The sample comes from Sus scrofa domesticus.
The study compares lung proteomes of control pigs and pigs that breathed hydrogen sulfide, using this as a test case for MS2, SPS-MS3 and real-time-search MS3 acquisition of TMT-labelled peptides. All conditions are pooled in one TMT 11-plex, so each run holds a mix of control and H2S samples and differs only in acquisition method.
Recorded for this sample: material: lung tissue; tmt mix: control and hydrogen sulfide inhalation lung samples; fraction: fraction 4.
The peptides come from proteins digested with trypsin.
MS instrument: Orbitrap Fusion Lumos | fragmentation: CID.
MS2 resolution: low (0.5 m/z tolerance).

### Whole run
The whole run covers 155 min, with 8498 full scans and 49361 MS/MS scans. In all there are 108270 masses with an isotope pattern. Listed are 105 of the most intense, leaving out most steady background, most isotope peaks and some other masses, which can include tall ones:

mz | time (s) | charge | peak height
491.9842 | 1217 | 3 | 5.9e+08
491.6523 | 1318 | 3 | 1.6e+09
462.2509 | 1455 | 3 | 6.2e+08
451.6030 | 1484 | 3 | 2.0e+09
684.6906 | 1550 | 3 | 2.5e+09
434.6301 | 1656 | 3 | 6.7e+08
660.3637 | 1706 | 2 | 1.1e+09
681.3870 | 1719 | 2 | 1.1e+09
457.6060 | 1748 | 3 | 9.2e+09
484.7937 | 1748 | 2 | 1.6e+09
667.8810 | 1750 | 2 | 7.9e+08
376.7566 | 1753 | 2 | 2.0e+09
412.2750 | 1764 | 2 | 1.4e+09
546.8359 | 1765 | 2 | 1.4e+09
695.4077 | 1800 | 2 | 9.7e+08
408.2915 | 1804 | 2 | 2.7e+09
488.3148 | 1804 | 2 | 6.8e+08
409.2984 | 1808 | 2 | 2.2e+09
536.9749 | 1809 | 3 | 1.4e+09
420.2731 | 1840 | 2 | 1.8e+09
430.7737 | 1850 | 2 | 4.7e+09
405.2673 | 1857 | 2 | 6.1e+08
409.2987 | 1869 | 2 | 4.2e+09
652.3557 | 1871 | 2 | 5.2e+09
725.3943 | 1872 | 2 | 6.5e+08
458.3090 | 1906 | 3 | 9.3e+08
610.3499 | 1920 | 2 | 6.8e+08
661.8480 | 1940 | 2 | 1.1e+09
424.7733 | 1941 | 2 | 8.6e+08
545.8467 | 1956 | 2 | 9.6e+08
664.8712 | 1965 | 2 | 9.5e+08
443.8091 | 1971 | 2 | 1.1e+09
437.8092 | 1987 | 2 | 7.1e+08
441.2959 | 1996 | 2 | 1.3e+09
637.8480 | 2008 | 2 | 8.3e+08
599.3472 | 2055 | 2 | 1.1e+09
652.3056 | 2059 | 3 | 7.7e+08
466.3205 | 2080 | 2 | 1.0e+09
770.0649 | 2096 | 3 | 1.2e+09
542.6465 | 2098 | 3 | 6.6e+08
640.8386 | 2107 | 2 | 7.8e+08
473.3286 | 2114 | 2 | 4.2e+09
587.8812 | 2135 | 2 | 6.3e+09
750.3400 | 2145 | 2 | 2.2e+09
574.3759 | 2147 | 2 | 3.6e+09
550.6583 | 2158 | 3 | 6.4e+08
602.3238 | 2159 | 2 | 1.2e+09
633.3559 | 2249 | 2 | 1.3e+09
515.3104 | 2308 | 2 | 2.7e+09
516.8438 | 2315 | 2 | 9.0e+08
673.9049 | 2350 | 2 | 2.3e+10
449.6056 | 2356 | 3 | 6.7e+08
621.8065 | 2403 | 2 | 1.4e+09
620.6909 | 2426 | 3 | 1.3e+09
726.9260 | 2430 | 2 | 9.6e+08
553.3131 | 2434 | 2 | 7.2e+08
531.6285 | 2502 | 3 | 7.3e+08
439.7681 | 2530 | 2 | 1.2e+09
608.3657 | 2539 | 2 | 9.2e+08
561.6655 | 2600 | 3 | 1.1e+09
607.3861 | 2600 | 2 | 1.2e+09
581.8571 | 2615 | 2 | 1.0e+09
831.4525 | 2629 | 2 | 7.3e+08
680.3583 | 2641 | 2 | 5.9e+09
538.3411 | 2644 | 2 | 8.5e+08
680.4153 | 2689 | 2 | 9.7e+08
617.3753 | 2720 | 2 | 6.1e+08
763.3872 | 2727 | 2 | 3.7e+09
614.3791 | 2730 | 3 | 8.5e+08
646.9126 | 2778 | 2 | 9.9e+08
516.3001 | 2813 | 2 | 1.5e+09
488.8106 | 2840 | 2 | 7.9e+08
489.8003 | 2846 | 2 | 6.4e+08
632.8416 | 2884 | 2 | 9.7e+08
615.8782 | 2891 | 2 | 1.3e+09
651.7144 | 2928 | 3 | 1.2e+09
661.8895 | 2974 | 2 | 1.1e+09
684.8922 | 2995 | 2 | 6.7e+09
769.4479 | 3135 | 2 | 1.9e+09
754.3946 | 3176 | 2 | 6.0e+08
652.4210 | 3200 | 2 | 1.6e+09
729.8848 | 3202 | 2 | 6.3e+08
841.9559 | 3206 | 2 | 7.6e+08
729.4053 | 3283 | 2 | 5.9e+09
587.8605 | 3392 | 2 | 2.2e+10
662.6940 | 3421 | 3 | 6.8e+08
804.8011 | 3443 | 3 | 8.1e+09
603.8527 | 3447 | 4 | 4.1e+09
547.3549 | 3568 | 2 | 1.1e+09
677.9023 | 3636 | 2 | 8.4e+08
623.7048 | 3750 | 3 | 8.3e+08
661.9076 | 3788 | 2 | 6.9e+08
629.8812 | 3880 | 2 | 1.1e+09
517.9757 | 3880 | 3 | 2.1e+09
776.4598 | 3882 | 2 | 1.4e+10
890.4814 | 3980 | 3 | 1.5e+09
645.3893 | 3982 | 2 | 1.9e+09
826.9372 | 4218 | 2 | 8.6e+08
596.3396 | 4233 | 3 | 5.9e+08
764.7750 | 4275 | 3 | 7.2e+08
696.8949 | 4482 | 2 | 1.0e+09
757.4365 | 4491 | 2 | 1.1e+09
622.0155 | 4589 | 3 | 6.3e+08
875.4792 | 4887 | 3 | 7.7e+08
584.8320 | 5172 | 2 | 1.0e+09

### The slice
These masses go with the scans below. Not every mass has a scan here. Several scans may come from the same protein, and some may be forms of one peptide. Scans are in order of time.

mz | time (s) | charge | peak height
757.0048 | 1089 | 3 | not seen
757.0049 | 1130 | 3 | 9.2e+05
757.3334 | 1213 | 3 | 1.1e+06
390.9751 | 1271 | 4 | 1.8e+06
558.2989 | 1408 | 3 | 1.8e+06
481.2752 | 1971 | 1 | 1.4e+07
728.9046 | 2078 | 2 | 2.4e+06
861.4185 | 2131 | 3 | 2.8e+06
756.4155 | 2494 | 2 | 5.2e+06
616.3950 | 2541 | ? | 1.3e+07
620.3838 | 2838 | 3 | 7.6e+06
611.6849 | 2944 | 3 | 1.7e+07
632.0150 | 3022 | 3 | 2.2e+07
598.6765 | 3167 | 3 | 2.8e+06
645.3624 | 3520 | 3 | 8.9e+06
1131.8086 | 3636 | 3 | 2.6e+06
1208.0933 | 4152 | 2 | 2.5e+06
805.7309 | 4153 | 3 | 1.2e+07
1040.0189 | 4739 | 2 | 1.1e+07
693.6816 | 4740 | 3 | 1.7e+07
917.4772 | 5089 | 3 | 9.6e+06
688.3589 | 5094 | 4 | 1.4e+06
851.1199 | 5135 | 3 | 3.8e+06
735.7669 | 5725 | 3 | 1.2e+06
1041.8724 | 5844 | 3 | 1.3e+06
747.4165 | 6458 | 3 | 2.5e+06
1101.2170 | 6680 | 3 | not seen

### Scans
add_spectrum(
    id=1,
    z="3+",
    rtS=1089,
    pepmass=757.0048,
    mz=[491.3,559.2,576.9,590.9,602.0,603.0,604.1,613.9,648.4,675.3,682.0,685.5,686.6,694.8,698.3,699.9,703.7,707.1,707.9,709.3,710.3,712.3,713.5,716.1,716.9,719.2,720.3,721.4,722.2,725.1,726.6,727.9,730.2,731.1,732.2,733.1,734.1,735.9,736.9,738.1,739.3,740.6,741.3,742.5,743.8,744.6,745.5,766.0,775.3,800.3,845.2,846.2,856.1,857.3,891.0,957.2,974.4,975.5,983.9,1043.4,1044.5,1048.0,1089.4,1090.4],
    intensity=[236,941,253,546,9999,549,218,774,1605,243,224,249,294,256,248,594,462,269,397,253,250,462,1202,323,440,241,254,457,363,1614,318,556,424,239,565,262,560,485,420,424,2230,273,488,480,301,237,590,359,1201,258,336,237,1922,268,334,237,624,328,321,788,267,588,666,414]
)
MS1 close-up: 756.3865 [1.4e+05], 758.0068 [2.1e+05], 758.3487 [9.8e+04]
Rank 1: (tmt)-GGGGGGGGGGGGEHDENGDALAER (99%)
Labelled peaks: 559.2 is y5+; 1089.4 is y10+; 800.3 is b10+; 1043.4 is b13+; 648.4 is b15++; 856.1 is b19++; 1044.5 is b13+ iso1; 1090.4 is y10+ iso1

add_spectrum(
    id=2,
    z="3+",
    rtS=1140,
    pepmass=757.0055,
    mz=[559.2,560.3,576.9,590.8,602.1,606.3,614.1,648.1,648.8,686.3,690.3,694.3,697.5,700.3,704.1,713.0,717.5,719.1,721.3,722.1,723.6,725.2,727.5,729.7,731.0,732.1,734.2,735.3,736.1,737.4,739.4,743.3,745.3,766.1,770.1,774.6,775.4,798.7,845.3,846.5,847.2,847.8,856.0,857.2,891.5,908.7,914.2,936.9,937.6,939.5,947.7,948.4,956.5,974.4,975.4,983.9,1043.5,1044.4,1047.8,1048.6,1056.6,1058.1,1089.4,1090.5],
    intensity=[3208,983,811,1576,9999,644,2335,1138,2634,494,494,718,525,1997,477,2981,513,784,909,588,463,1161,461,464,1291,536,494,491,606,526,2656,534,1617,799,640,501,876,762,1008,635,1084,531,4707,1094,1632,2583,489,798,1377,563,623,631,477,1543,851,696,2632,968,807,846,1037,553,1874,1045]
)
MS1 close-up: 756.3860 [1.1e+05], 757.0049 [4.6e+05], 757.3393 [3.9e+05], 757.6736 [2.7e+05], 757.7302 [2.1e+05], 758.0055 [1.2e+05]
Same precursor as scan 1. Shared peaks include that scan's b13+, b15++, b19++, y5+ and y10+.
Rank 1: (tmt)-GGGGGGGGGGGGEHDENGDALAER (99%)
Labelled peaks: 559.2 is y5+; 845.3 is y8+; 974.4 is y9+; 1089.4 is y10+; 686.3 is b8+; 743.3 is b9+; 914.2 is b12+; 1043.5 is b13+; 590.8 is b14++; 648.1 is b15++; 713.0 is b16++; 856.0 is b19++; 891.5 is b20++; 1047.8 is b23++; 725.2 is b9-H2O+; 560.3 is y5+ iso1; 975.4 is y9+ iso1; 1044.4 is b13+ iso1; 1090.5 is y10+ iso1

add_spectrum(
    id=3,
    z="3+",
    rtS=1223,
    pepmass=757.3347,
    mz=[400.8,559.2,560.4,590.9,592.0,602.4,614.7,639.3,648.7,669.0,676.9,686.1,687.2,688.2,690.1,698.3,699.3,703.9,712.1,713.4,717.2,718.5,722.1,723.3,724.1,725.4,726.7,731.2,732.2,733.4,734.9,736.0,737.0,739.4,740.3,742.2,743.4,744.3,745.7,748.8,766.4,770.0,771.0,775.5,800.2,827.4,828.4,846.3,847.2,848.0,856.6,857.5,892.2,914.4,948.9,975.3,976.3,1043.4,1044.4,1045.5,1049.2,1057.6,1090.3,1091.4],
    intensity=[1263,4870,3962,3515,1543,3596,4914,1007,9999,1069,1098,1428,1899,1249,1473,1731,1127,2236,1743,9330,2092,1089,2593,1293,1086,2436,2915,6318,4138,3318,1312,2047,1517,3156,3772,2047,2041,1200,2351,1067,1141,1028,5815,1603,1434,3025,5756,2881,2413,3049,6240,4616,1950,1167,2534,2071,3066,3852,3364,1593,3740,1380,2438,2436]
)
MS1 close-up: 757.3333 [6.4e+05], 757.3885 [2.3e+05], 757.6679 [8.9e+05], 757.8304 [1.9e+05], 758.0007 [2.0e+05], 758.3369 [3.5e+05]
Relative to scan 2, the neutral mass is about 0.99 Da heavier. Recurring here: scan 2's b12+, b13+, b14++ and y5+.
Rank 1: (tmt)-GGGGGGGGGGGGEHDEN(deam)GDALAER (95%)
Labelled peaks: 559.2 is y5+; 731.2 is y7+; 846.3 is y8+; 975.3 is y9+; 1090.3 is y10+; 736.0 is y14++; 800.2 is b10+; 914.4 is b12+; 1043.4 is b13+; 590.9 is b14++; 648.7 is b15++; 856.6 is b19++; 639.3 is b15-H2O++

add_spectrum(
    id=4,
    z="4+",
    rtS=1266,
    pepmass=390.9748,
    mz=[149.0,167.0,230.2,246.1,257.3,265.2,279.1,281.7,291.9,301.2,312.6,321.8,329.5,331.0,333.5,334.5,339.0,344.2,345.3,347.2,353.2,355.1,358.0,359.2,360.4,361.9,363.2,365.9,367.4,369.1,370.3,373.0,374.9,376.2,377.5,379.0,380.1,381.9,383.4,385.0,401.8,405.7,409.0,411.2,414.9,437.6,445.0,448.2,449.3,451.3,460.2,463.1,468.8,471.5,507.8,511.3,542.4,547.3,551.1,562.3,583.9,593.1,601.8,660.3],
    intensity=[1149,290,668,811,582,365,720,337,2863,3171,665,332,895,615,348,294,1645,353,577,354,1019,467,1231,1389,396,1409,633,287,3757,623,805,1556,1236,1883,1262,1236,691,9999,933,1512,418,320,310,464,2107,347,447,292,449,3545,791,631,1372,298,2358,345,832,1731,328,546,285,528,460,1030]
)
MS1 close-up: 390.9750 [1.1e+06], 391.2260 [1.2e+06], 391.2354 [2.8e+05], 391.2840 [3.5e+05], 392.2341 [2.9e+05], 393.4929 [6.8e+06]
Rank 1: (tmt)-AHGTHPAISTLAR (99%)
Labelled peaks: 246.1 is y2+; 359.2 is y3+; 460.2 is y4+; 547.3 is y5+; 660.3 is y6+; 414.9 is y8++; 562.3 is y11++; 301.2 is b1+; 367.4 is b5++; 451.3 is b7++; 507.8 is b8++; 339.0 is b8+++; 542.4 is b9-H2O++; 360.4 is y3+ iso1

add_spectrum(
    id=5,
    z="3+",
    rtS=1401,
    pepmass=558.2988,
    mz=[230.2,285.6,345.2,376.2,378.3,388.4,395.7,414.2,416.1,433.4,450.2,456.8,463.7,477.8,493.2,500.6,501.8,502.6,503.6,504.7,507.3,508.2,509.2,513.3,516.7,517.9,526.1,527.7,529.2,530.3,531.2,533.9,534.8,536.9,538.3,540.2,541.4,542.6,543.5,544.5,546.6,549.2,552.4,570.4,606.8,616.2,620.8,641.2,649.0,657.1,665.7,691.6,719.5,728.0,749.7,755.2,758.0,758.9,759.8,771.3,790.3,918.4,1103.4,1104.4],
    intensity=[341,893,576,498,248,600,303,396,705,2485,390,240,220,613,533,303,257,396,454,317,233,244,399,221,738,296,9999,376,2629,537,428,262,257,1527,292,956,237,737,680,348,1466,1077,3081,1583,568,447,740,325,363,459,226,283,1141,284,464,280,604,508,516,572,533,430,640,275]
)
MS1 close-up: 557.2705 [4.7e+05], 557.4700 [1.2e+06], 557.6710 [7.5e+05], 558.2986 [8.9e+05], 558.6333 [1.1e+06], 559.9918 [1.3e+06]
Rank 1: (tmt)-LSC(cam)EAQNAHGK(tmt) (99%)
Labelled peaks: 376.2 is y1+; 433.4 is y2+; 570.4 is y3+; 285.6 is y3++; 378.3 is y5++; 477.8 is y7++; 542.6 is y8++; 719.5 is b4+; 620.8 is b9++

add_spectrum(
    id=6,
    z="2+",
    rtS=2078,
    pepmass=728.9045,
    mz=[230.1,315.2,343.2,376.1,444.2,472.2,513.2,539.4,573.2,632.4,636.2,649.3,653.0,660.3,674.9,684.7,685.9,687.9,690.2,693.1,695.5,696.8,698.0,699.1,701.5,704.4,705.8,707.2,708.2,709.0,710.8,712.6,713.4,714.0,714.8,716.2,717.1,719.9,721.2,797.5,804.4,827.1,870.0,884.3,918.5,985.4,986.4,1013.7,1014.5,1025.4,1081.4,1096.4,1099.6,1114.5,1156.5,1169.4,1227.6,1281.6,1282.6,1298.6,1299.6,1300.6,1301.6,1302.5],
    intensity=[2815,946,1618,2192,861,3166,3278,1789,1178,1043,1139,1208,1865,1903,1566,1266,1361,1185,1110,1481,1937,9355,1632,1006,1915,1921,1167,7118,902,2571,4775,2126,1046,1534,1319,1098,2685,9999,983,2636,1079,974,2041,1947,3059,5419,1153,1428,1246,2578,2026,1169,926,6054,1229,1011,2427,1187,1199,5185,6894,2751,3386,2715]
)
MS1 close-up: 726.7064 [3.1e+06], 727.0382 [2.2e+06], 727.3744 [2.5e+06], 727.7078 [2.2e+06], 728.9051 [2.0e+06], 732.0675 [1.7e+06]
Rank 1: (tmt)-IETSGSNYK(tmt) (99%)
Labelled peaks: 376.1 is y1+; 539.4 is y2+; 797.5 is y5+; 884.3 is y6+; 985.4 is y7+; 1114.5 is y8+; 343.2 is b1+; 472.2 is b2+; 573.2 is b3+; 660.3 is b4+; 717.1 is b5+; 804.4 is b6+; 918.5 is b7+; 1081.4 is b8+; 636.2 is y3-NH3+; 315.2 is a1+; 444.2 is a2+; 719.9 is p-H2O++; 986.4 is y7+ iso1

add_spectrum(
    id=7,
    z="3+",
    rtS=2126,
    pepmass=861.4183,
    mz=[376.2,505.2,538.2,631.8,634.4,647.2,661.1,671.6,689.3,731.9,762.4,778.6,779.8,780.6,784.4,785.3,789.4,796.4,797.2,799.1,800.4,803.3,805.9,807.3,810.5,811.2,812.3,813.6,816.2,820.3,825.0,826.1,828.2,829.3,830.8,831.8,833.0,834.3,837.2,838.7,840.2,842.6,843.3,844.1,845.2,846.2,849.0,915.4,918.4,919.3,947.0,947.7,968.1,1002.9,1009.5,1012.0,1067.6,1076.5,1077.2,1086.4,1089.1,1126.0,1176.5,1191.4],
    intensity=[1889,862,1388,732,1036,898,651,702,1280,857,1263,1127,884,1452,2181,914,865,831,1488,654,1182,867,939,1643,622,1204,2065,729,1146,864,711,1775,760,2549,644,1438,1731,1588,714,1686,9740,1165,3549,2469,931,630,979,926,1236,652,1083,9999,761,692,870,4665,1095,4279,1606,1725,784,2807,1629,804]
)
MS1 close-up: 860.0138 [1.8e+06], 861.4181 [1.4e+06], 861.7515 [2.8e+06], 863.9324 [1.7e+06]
Rank 1: TETVEEP(ox)MEEEEAAK(tmt)EEK(tmt) (50%); or TETVEEPM(ox)EEEEAAK(tmt)EEK(tmt) (50%)
Localization is not certain.
Labelled peaks (best match): 376.2 is y1+; 505.2 is y2+; 634.4 is y3+; 631.8 is y7++; 947.7 is y12++; 1012.0 is y13++; 1076.5 is y14++; 1126.0 is y15++; 1176.5 is y16++; 689.3 is b6+; 1191.4 is b10+; 796.4 is b14++; 784.4 is b7-H2O+; 915.4 is b8-H2O+; 785.3 is b7-H2O+ iso1

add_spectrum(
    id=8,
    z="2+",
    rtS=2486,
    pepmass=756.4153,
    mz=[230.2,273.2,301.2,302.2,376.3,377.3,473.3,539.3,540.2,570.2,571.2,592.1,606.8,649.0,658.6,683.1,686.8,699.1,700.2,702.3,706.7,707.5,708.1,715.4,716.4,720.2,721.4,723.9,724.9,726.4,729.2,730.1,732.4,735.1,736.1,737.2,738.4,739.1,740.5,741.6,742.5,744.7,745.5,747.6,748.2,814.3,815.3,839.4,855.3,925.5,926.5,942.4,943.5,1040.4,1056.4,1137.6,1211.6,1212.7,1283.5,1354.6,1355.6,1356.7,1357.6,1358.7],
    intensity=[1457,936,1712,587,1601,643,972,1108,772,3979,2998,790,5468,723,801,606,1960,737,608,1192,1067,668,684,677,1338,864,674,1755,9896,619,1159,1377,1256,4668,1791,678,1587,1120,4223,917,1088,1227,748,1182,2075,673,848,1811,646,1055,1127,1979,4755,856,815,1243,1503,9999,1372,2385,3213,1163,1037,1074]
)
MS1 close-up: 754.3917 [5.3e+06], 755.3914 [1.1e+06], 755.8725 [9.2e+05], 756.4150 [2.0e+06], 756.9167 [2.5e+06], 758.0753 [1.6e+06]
Rank 1: (tmt)-APGDQQFYK(tmt) (99%)
Labelled peaks: 376.3 is y1+; 539.3 is y2+; 942.4 is y5+; 1211.6 is y8+; 606.8 is y8++; 301.2 is b1+; 570.2 is b4+; 925.5 is y5-NH3+; 273.2 is a1+; 747.6 is p-H2O++

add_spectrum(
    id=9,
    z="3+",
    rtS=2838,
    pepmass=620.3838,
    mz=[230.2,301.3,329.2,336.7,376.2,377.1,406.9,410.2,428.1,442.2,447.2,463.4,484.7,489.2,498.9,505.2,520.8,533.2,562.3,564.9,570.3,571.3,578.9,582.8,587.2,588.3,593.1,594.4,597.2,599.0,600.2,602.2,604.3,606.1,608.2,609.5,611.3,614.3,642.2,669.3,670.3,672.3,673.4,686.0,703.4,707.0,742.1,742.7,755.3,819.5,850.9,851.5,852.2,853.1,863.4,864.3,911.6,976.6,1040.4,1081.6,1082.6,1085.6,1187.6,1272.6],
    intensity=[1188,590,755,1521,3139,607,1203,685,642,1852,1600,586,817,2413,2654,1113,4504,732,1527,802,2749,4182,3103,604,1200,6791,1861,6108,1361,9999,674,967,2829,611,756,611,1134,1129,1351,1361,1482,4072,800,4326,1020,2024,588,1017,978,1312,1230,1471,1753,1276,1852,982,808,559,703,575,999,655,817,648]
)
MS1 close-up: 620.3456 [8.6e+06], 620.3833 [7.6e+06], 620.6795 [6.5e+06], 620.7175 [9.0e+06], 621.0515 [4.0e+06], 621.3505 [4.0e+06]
Rank 1: (tmt)-K(tmt)PQAIC(cam)VDIK(tmt) (99%)
Labelled peaks: 376.2 is y1+; 489.2 is y2+; 604.3 is y3+; 703.4 is y4+; 863.4 is y5+; 976.6 is y6+; 588.3 is y8++; 1272.6 is y9+; 406.9 is b3++; 442.2 is b4++; 498.9 is b5++; 578.9 is b6++; 686.0 is b8++; 742.7 is b9++; 587.2 is b1+ or y3-NH3+; 614.3 is p-H2O+++; 377.1 is y1+ iso1; 864.3 is y5+ iso1

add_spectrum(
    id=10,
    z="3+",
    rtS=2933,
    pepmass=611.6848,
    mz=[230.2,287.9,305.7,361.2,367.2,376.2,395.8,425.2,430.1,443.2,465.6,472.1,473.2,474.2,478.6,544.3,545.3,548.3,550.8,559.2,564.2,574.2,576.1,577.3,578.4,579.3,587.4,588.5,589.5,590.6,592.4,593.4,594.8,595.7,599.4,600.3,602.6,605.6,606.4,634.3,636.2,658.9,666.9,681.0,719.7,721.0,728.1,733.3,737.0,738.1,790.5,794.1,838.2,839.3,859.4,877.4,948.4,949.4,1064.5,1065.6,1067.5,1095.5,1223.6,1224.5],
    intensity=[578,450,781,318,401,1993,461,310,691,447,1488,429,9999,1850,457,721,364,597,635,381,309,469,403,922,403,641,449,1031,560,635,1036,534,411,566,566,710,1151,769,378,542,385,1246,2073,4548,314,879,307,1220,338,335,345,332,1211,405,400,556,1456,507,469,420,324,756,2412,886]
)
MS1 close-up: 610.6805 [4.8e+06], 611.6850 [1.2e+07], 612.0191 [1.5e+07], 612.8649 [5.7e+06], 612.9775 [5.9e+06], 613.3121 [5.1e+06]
Rank 1: (tmt)-YAIGVGSAFQHPK(tmt) (99%)
Labelled peaks: 376.2 is y1+; 473.2 is y2+; 305.7 is y3++; 443.2 is y5++; 478.6 is y6++; 550.8 is y8++; 600.3 is y9++; 721.0 is y12++; 577.3 is b3+; 634.3 is b4+; 733.3 is b5+; 790.5 is b6+; 395.8 is b6++; 877.4 is b7+; 948.4 is b8+; 1095.5 is b9+; 548.3 is b9++; 1223.6 is b10+; 681.0 is b11++; 592.4 is y3-H2O+; 859.4 is b7-H2O+; 465.6 is b8-H2O++; 474.2 is y2+ iso1; 578.4 is b3+ iso1; 949.4 is b8+ iso1; 1224.5 is b10+ iso1

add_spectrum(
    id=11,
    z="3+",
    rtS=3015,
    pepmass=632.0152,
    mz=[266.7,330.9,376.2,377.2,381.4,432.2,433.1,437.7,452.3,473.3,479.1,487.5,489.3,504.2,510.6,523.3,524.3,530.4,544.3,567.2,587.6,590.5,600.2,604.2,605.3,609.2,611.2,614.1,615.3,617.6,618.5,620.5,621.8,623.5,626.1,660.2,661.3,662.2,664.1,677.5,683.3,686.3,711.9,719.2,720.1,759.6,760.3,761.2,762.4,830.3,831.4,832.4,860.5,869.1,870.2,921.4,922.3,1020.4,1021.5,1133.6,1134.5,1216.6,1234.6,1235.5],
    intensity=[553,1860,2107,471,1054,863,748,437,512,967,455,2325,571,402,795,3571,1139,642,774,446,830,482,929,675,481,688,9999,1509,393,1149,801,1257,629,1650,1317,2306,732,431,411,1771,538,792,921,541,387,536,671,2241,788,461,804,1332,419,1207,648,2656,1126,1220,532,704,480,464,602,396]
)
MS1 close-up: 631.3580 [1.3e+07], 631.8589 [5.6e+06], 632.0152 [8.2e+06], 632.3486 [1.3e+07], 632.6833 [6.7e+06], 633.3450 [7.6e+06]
Rank 1: (tmt)-TSATESDVLTHFK(tmt) (99%)
Labelled peaks: 376.2 is y1+; 523.3 is y2+; 660.2 is y3+; 330.9 is y3++; 381.4 is y4++; 437.7 is y5++; 487.5 is y6++; 489.3 is b3+; 719.2 is b5+; 921.4 is b7+; 1020.4 is b8+; 510.6 is b8++; 1133.6 is b9+; 567.2 is b9++; 1234.6 is b10+; 617.6 is b10++; 686.3 is b11++; 1216.6 is b10-H2O+; 677.5 is b11-H2O++; 626.1 is p-H2O+++; 377.2 is y1+ iso1; 524.3 is y2+ iso1; 661.3 is y3+ iso1; 922.3 is b7+ iso1; 1021.5 is b8+ iso1; 1134.5 is b9+ iso1; 1235.5 is b10+ iso1

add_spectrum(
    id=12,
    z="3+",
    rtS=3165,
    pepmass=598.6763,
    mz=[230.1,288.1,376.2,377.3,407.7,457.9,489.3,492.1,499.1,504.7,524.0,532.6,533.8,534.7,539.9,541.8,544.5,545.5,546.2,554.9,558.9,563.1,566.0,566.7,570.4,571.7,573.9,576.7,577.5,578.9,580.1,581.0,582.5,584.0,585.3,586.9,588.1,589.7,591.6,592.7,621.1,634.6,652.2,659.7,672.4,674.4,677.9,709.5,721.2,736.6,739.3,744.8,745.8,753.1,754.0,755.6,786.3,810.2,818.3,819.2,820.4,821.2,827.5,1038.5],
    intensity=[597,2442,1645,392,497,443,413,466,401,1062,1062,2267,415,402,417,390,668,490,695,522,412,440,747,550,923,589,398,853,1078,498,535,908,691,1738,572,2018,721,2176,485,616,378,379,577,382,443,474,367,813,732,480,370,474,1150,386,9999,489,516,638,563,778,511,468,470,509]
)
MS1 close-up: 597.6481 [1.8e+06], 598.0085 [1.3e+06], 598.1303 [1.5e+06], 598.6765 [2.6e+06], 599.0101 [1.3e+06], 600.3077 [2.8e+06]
Rank 1: unknown

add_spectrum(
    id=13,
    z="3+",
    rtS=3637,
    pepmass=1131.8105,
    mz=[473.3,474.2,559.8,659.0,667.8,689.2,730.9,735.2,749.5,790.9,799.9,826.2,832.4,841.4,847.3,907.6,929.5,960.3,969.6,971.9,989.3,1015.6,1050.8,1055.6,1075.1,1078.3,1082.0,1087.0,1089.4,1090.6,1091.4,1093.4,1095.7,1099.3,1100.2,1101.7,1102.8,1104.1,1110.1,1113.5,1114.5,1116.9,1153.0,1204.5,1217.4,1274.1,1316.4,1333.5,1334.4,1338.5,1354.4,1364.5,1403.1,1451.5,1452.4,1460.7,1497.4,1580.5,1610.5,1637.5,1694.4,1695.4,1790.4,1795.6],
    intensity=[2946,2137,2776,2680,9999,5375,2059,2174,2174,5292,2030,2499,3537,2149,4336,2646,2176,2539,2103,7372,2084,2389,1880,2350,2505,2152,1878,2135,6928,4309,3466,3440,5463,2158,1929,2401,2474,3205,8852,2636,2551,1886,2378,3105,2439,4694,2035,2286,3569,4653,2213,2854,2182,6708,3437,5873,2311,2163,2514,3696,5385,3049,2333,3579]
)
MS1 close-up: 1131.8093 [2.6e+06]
Rank 1: (tmt)-SEQDHYETDYTTGGESC(cam)DELEEDWIR (99%)
Labelled peaks: 847.3 is y6+; 960.3 is y7+; 1089.4 is y8+; 1204.5 is y9+; 1364.5 is y10+; 1451.5 is y11+; 1580.5 is y12+; 1637.5 is y13+; 1694.4 is y14+; 1795.6 is y15+; 689.2 is b4+; 826.2 is b5+; 989.3 is b6+; 559.8 is b7++; 1334.4 is b9+; 667.8 is b9++; 1497.4 is b10+; 749.5 is b10++; 799.9 is b11++; 907.6 is b14++; 971.9 is b15++; 1015.6 is b16++; 1095.7 is b17++; 1153.0 is b18++; 1217.4 is b19++; 1274.1 is b20++; 1338.5 is b21++; 1403.1 is b22++; 1460.7 is b23++; 1610.5 is b25++; 1316.4 is b9-H2O+; 1452.4 is y11+ iso1; 1695.4 is y14+ iso1

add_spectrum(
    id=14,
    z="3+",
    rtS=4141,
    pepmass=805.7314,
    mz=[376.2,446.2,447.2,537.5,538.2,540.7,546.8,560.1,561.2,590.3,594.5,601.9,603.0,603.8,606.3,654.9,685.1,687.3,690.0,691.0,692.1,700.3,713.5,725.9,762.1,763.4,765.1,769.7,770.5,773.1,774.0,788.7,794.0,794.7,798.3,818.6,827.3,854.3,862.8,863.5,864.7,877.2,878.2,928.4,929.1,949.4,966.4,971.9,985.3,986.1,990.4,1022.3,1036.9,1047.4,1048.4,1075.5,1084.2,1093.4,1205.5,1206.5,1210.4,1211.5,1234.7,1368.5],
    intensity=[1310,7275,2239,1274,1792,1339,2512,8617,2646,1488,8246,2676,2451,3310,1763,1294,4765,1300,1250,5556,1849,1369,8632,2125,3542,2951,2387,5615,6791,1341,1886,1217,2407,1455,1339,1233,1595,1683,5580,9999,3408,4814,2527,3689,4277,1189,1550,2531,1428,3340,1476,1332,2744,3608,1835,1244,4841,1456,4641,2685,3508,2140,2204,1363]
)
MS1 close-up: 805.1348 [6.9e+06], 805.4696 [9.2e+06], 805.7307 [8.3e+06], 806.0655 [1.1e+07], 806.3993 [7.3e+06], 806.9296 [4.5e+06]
Rank 1: (tmt)-ETFGVNNTIYGIDAMNPSSR (90%)
Labelled peaks: 446.2 is y4+; 560.1 is y5+; 691.0 is y6+; 762.1 is y7+; 877.2 is y8+; 990.4 is y9+; 1047.4 is y10+; 1210.4 is y11+; 763.4 is b5+; 1205.5 is b9+; 1368.5 is b10+; 685.1 is b10++; 713.5 is b11++; 862.8 is b14++; 928.4 is b15++; 985.3 is b16++; 769.7 is y14++ or b12++; 827.3 is b13++ or y15++; 447.2 is y4+ iso1; 561.2 is y5+ iso1; 692.1 is y6+ iso1; 878.2 is y8+ iso1; 1048.4 is y10+ iso1; 1206.5 is b9+ iso1; 1211.5 is y11+ iso1

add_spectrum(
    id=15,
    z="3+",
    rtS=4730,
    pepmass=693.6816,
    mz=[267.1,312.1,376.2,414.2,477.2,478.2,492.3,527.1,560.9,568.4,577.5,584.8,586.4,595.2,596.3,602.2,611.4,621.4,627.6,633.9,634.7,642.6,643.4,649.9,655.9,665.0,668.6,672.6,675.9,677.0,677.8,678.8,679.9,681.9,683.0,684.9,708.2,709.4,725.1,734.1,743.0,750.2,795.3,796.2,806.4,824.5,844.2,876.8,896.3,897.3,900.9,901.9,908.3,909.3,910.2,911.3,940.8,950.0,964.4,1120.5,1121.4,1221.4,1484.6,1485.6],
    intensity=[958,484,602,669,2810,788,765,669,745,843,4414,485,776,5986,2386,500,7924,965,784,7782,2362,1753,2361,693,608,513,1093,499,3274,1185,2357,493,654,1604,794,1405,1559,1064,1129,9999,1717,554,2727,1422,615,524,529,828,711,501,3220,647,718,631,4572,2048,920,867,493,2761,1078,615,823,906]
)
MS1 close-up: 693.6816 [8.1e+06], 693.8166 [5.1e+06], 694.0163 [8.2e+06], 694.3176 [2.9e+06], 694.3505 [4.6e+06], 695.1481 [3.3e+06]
Rank 1: (tmt)-DSTYSLSSTLSLPTSQY (90%)
Labelled peaks: 595.2 is y5+; 708.2 is y6+; 795.3 is y7+; 908.3 is y8+; 267.1 is b3++; 896.3 is b6+; 586.4 is b9++; 642.6 is b10++; 1484.6 is b12+; 743.0 is b12++; 414.2 is b2-H2O+; 577.5 is b9-H2O++; 633.9 is b10-H2O++; 734.1 is b12-H2O++; 876.8 is b15-H2O++ or b15-NH3++; 596.3 is y5+ iso1; 796.2 is y7+ iso1; 897.3 is b6+ iso1; 1485.6 is b12+ iso1

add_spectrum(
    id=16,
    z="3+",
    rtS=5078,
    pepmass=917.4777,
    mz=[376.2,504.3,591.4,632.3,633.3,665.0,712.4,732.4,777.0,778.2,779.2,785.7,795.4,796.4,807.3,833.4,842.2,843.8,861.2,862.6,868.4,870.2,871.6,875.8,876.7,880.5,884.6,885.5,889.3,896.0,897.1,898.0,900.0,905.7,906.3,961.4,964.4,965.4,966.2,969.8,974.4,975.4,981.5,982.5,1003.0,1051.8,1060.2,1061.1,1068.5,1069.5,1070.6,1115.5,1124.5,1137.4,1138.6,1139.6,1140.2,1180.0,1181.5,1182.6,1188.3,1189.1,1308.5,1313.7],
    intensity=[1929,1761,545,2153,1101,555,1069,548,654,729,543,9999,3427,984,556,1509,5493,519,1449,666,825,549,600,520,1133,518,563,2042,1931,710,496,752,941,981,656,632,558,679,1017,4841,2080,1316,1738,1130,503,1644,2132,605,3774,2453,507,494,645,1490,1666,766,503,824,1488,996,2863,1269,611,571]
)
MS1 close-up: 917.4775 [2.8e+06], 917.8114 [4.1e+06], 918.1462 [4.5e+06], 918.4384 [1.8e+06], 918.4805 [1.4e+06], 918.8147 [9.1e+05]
Rank 1: (tmt)-SSQSLEIYGNNFLSWYQQK(tmt) (99%)
Labelled peaks: 376.2 is y1+; 504.3 is y2+; 632.3 is y3+; 795.4 is y4+; 981.5 is y5+; 1068.5 is y6+; 1181.5 is y7+; 665.0 is y8++; 807.3 is y11++; 889.3 is y12++; 732.4 is b5+; 861.2 is b6+; 974.4 is b7+; 1137.4 is b8+; 1308.5 is b10+; 785.7 is b12++; 842.2 is b13++; 885.5 is b14++; 1060.2 is b16++; 1188.3 is b18++; 964.4 is y5-NH3+; 633.3 is y3+ iso1; 796.4 is y4+ iso1; 975.4 is b7+ iso1; 982.5 is y5+ iso1; 1069.5 is y6+ iso1; 1182.6 is y7+ iso1

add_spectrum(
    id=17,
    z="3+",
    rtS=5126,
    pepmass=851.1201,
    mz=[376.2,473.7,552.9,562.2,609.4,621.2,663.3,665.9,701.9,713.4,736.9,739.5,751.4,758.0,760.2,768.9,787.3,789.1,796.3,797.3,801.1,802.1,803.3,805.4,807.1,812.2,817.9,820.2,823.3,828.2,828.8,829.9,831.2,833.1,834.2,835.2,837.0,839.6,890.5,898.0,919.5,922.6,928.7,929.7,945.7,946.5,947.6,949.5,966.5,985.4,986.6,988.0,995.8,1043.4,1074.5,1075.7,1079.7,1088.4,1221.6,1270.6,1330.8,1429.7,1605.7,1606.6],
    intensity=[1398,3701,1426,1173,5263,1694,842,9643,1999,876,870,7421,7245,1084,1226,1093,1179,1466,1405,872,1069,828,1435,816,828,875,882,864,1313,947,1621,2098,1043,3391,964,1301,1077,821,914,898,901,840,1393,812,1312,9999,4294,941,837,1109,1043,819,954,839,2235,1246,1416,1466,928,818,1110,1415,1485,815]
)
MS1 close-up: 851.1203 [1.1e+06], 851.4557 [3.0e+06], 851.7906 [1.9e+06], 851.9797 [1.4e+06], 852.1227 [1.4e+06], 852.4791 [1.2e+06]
Rank 1: (tmt)-DYIPAEGELLFQPGETWK(tmt) (90%)
Labelled peaks: 376.2 is y1+; 562.2 is y2+; 663.3 is y3+; 946.5 is y6+; 473.7 is y6++; 1074.5 is y7+; 1221.6 is y8+; 789.1 is y11++; 621.2 is b3+; 609.4 is b9++; 665.9 is b10++; 739.5 is b11++; 1605.7 is b12+; 803.3 is b12++; 1088.4 is b17++; 1429.7 is y10-H2O+; 947.6 is y6+ iso1; 1606.6 is b12+ iso1

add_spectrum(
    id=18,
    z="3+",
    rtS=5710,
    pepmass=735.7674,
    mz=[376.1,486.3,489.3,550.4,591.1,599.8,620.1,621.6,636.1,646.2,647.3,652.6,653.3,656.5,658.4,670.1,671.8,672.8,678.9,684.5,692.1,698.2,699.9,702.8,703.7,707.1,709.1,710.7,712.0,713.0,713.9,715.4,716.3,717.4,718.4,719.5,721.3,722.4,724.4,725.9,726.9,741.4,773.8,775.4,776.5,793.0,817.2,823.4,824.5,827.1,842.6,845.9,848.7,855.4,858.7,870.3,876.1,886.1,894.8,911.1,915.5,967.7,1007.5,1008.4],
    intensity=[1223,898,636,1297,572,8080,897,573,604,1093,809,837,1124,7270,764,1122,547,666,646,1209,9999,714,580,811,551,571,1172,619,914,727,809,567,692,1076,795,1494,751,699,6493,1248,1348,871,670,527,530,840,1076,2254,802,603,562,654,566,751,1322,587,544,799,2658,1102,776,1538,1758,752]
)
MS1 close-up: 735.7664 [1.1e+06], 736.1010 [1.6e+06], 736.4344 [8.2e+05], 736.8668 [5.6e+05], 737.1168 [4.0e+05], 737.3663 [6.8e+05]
Rank 1: (tmt)-VVSMPDLQVIAVPELLPR (90%)
Labelled peaks: 724.4 is y6+; 823.4 is y7+; 1007.5 is y9+; 646.2 is b4+; 599.8 is b9++; 656.5 is b10++; 692.1 is b11++; 741.4 is b12++; 911.1 is b15++; 967.7 is b16++; 824.5 is y7+ iso1; 1008.4 is y9+ iso1

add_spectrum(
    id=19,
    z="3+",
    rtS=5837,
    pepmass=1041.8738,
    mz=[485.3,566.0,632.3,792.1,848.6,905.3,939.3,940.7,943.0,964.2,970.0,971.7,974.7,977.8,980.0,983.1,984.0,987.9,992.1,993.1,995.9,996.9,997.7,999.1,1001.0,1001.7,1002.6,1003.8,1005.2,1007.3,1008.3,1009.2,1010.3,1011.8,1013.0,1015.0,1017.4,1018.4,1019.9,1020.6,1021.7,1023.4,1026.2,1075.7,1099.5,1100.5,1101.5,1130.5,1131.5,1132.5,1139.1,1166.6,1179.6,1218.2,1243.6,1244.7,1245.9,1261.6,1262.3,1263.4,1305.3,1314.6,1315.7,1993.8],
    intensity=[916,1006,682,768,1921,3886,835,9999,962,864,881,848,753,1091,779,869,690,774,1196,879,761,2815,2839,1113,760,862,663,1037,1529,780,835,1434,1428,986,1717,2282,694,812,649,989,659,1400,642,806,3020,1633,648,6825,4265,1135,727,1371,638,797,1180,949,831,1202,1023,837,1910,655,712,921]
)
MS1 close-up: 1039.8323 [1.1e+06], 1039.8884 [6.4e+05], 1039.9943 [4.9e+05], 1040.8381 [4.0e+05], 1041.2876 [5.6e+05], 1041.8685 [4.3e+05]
Rank 1: (tmt)-GAEPEDTGIPDGVDLLALPQLC(cam)FPGGVR picked at isotope +1 (60%); or (tmt)-GAEPEDASIPDGVDLLALPQLC(cam)FPGGVR picked at isotope +1 (30%)
The fragments do not clearly separate these candidates.
Labelled peaks (best match): 485.3 is y5+; 632.3 is y6+; 1130.5 is y10+; 1243.6 is y11+; 1314.6 is y12+; 964.2 is y18++; 1013.0 is y19++; 1099.5 is b9+; 848.6 is b15++; 940.7 is b17++; 996.9 is b18++; 1166.6 is b21++; 1245.9 is b22++; 1139.1 is y22-H2O++; 987.9 is b18-H2O++; 905.3 is y8+ or b16++; 1261.6 is y24-NH3++ or y24-H2O++; 1100.5 is b9+ iso1; 1131.5 is y10+ iso1; 1244.7 is y11+ iso1

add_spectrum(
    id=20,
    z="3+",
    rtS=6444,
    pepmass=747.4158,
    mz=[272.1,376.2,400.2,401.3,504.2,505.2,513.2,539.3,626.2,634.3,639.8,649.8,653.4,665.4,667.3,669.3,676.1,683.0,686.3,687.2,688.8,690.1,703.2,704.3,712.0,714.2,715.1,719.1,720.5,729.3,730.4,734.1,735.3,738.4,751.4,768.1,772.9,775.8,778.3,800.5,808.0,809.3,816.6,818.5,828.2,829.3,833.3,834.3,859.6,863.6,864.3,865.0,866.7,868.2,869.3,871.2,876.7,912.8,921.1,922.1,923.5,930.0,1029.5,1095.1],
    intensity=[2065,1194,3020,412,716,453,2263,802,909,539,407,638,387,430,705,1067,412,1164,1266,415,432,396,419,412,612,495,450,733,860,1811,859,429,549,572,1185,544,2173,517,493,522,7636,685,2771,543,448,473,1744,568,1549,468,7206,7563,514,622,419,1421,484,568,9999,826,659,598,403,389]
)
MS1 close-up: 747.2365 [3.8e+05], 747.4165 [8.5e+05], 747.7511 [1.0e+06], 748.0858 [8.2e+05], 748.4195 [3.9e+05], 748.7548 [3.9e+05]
Rank 1: (tmt)-DLVEFPVDDLELLLQPR (90%)
Labelled peaks: 272.1 is y2+; 400.2 is y3+; 513.2 is y4+; 626.2 is y5+; 686.3 is b4+; 833.3 is b5+; 1029.5 is b7+; 751.4 is b11++; 808.0 is b12++; 865.0 is b13++; 921.1 is b14++; 539.3 is b3-H2O+; 669.3 is b4-NH3+; 401.3 is y3+ iso1; 687.2 is b4+ iso1; 834.3 is b5+ iso1

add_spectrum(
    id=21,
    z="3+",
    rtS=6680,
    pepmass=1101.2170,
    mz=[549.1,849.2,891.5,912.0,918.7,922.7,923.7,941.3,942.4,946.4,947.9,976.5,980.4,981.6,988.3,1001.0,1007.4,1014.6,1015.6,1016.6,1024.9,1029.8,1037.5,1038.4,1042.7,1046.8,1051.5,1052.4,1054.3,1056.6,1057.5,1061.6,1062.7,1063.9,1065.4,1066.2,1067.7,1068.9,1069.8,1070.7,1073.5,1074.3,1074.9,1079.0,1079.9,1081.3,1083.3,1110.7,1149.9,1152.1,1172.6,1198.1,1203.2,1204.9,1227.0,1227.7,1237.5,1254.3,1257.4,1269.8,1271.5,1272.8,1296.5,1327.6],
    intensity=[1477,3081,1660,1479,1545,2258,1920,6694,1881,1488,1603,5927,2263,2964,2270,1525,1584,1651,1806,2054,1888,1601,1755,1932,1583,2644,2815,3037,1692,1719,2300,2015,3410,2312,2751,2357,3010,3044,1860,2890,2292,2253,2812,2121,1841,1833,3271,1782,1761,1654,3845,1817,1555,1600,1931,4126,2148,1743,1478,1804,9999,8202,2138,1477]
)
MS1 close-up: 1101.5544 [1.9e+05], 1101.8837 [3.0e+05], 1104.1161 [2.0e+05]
Rank 1: (tmt)-GFAFVEYEVPEAAQLALEQMNSVM(ox)LGGR (60%)
Labelled peaks: 549.1 is y5+; 849.2 is y8+; 980.4 is y9+; 1237.5 is y11+; 1065.4 is y20++; 1172.6 is b8+; 1271.5 is b9+; 941.3 is b15++; 976.5 is b16++; 1227.0 is b20++; 1327.6 is b22++

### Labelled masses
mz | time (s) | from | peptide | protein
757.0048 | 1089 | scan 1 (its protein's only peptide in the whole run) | (tmt)-GGGGGGGGGGGGEHDENGDALAER | DUF4605 domain-containing protein (A0A8D1EL90) (rests on one peptide)
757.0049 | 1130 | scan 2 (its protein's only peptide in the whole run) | (tmt)-GGGGGGGGGGGGEHDENGDALAER | DUF4605 domain-containing protein (A0A8D1EL90) (rests on one peptide)
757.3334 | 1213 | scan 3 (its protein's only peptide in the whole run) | (tmt)-GGGGGGGGGGGGEHDEN(deam)GDALAER | DUF4605 domain-containing protein (A0A8D1EL90) (rests on one peptide)
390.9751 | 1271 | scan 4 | (tmt)-AHGTHPAISTLAR | DOCK6
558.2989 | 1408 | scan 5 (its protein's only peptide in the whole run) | (tmt)-LSC(cam)EAQNAHGK(tmt) | Ig-like domain-containing protein (A0A8D0ZU18) (rests on one peptide)
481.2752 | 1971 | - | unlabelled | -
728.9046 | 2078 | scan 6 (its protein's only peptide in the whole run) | (tmt)-IETSGSNYK(tmt) | XIAP (rests on one peptide)
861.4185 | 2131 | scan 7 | TETVEEP(ox)MEEEEAAK(tmt)EEK(tmt) (site uncertain) | HSP90B1
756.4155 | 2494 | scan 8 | (tmt)-APGDQQFYK(tmt) | DENN domain-containing protein 3 (A0A480YMR5)
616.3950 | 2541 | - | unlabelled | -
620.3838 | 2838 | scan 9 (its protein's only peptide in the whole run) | (tmt)-K(tmt)PQAIC(cam)VDIK(tmt) | NKL (rests on one peptide)
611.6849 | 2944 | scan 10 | (tmt)-YAIGVGSAFQHPK(tmt) | VWFA domain-containing protein (A0A8D2BF51)
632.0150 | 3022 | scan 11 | (tmt)-TSATESDVLTHFK(tmt) | VWFA domain-containing protein (A0A8D2BF51)
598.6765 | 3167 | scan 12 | unlabelled | -
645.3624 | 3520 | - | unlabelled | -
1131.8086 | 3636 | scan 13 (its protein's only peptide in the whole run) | (tmt)-SEQDHYETDYTTGGESC(cam)DELEEDWIR | ocln (rests on one peptide)
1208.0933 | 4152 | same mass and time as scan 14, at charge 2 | (tmt)-ETFGVNNTIYGIDAMNPSSR | EIF3J
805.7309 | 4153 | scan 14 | (tmt)-ETFGVNNTIYGIDAMNPSSR | EIF3J
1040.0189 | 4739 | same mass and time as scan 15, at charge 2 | (tmt)-DSTYSLSSTLSLPTSQY | Ig-like domain-containing protein (A0A4X1W4H6)
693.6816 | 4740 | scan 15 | (tmt)-DSTYSLSSTLSLPTSQY | Ig-like domain-containing protein (A0A4X1W4H6)
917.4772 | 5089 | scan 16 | (tmt)-SSQSLEIYGNNFLSWYQQK(tmt) | Ig-like domain-containing protein (A0A4X1W4H6)
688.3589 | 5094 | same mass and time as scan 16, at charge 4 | (tmt)-SSQSLEIYGNNFLSWYQQK(tmt) | Ig-like domain-containing protein (A0A4X1W4H6)
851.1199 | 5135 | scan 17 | (tmt)-DYIPAEGELLFQPGETWK(tmt) | ITGB4
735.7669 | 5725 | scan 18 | (tmt)-VVSMPDLQVIAVPELLPR | DENN domain-containing protein 3 (A0A480YMR5)
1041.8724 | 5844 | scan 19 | (tmt)-GAEPEDTGIPDGVDLLALPQLC(cam)FPGGVR picked at isotope +1 (uncertain) | -
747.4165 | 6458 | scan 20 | (tmt)-DLVEFPVDDLELLLQPR | DOCK6
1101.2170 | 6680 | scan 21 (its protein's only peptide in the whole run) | (tmt)-GFAFVEYEVPEAAQLALEQMNSVM(ox)LGGR (uncertain) | PUF60, if the peptide is right (rests on one peptide)

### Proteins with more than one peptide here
- Scans 4 and 20: 2 peptides of Dedicator of cytokinesis 6 (DOCK6, A0A8D1BRF7). These scans cover residues 74-90 and 311-323 of its 2123 residues.
- Scans 8 and 18: 2 peptides of DENN domain-containing protein 3 (A0A480YMR5). These scans cover residues 492-500 and 568-585 of its 1293 residues.
- Scans 10 and 11: 2 peptides of VWFA domain-containing protein (A0A8D2BF51). These scans cover residues 335-347 and 1050-1062 of its 1208 residues.
- Scans 15 and 16: 2 peptides of Ig-like domain-containing protein (A0A4X1W4H6). These scans cover residues 45-63 and 193-209 of its 239 residues.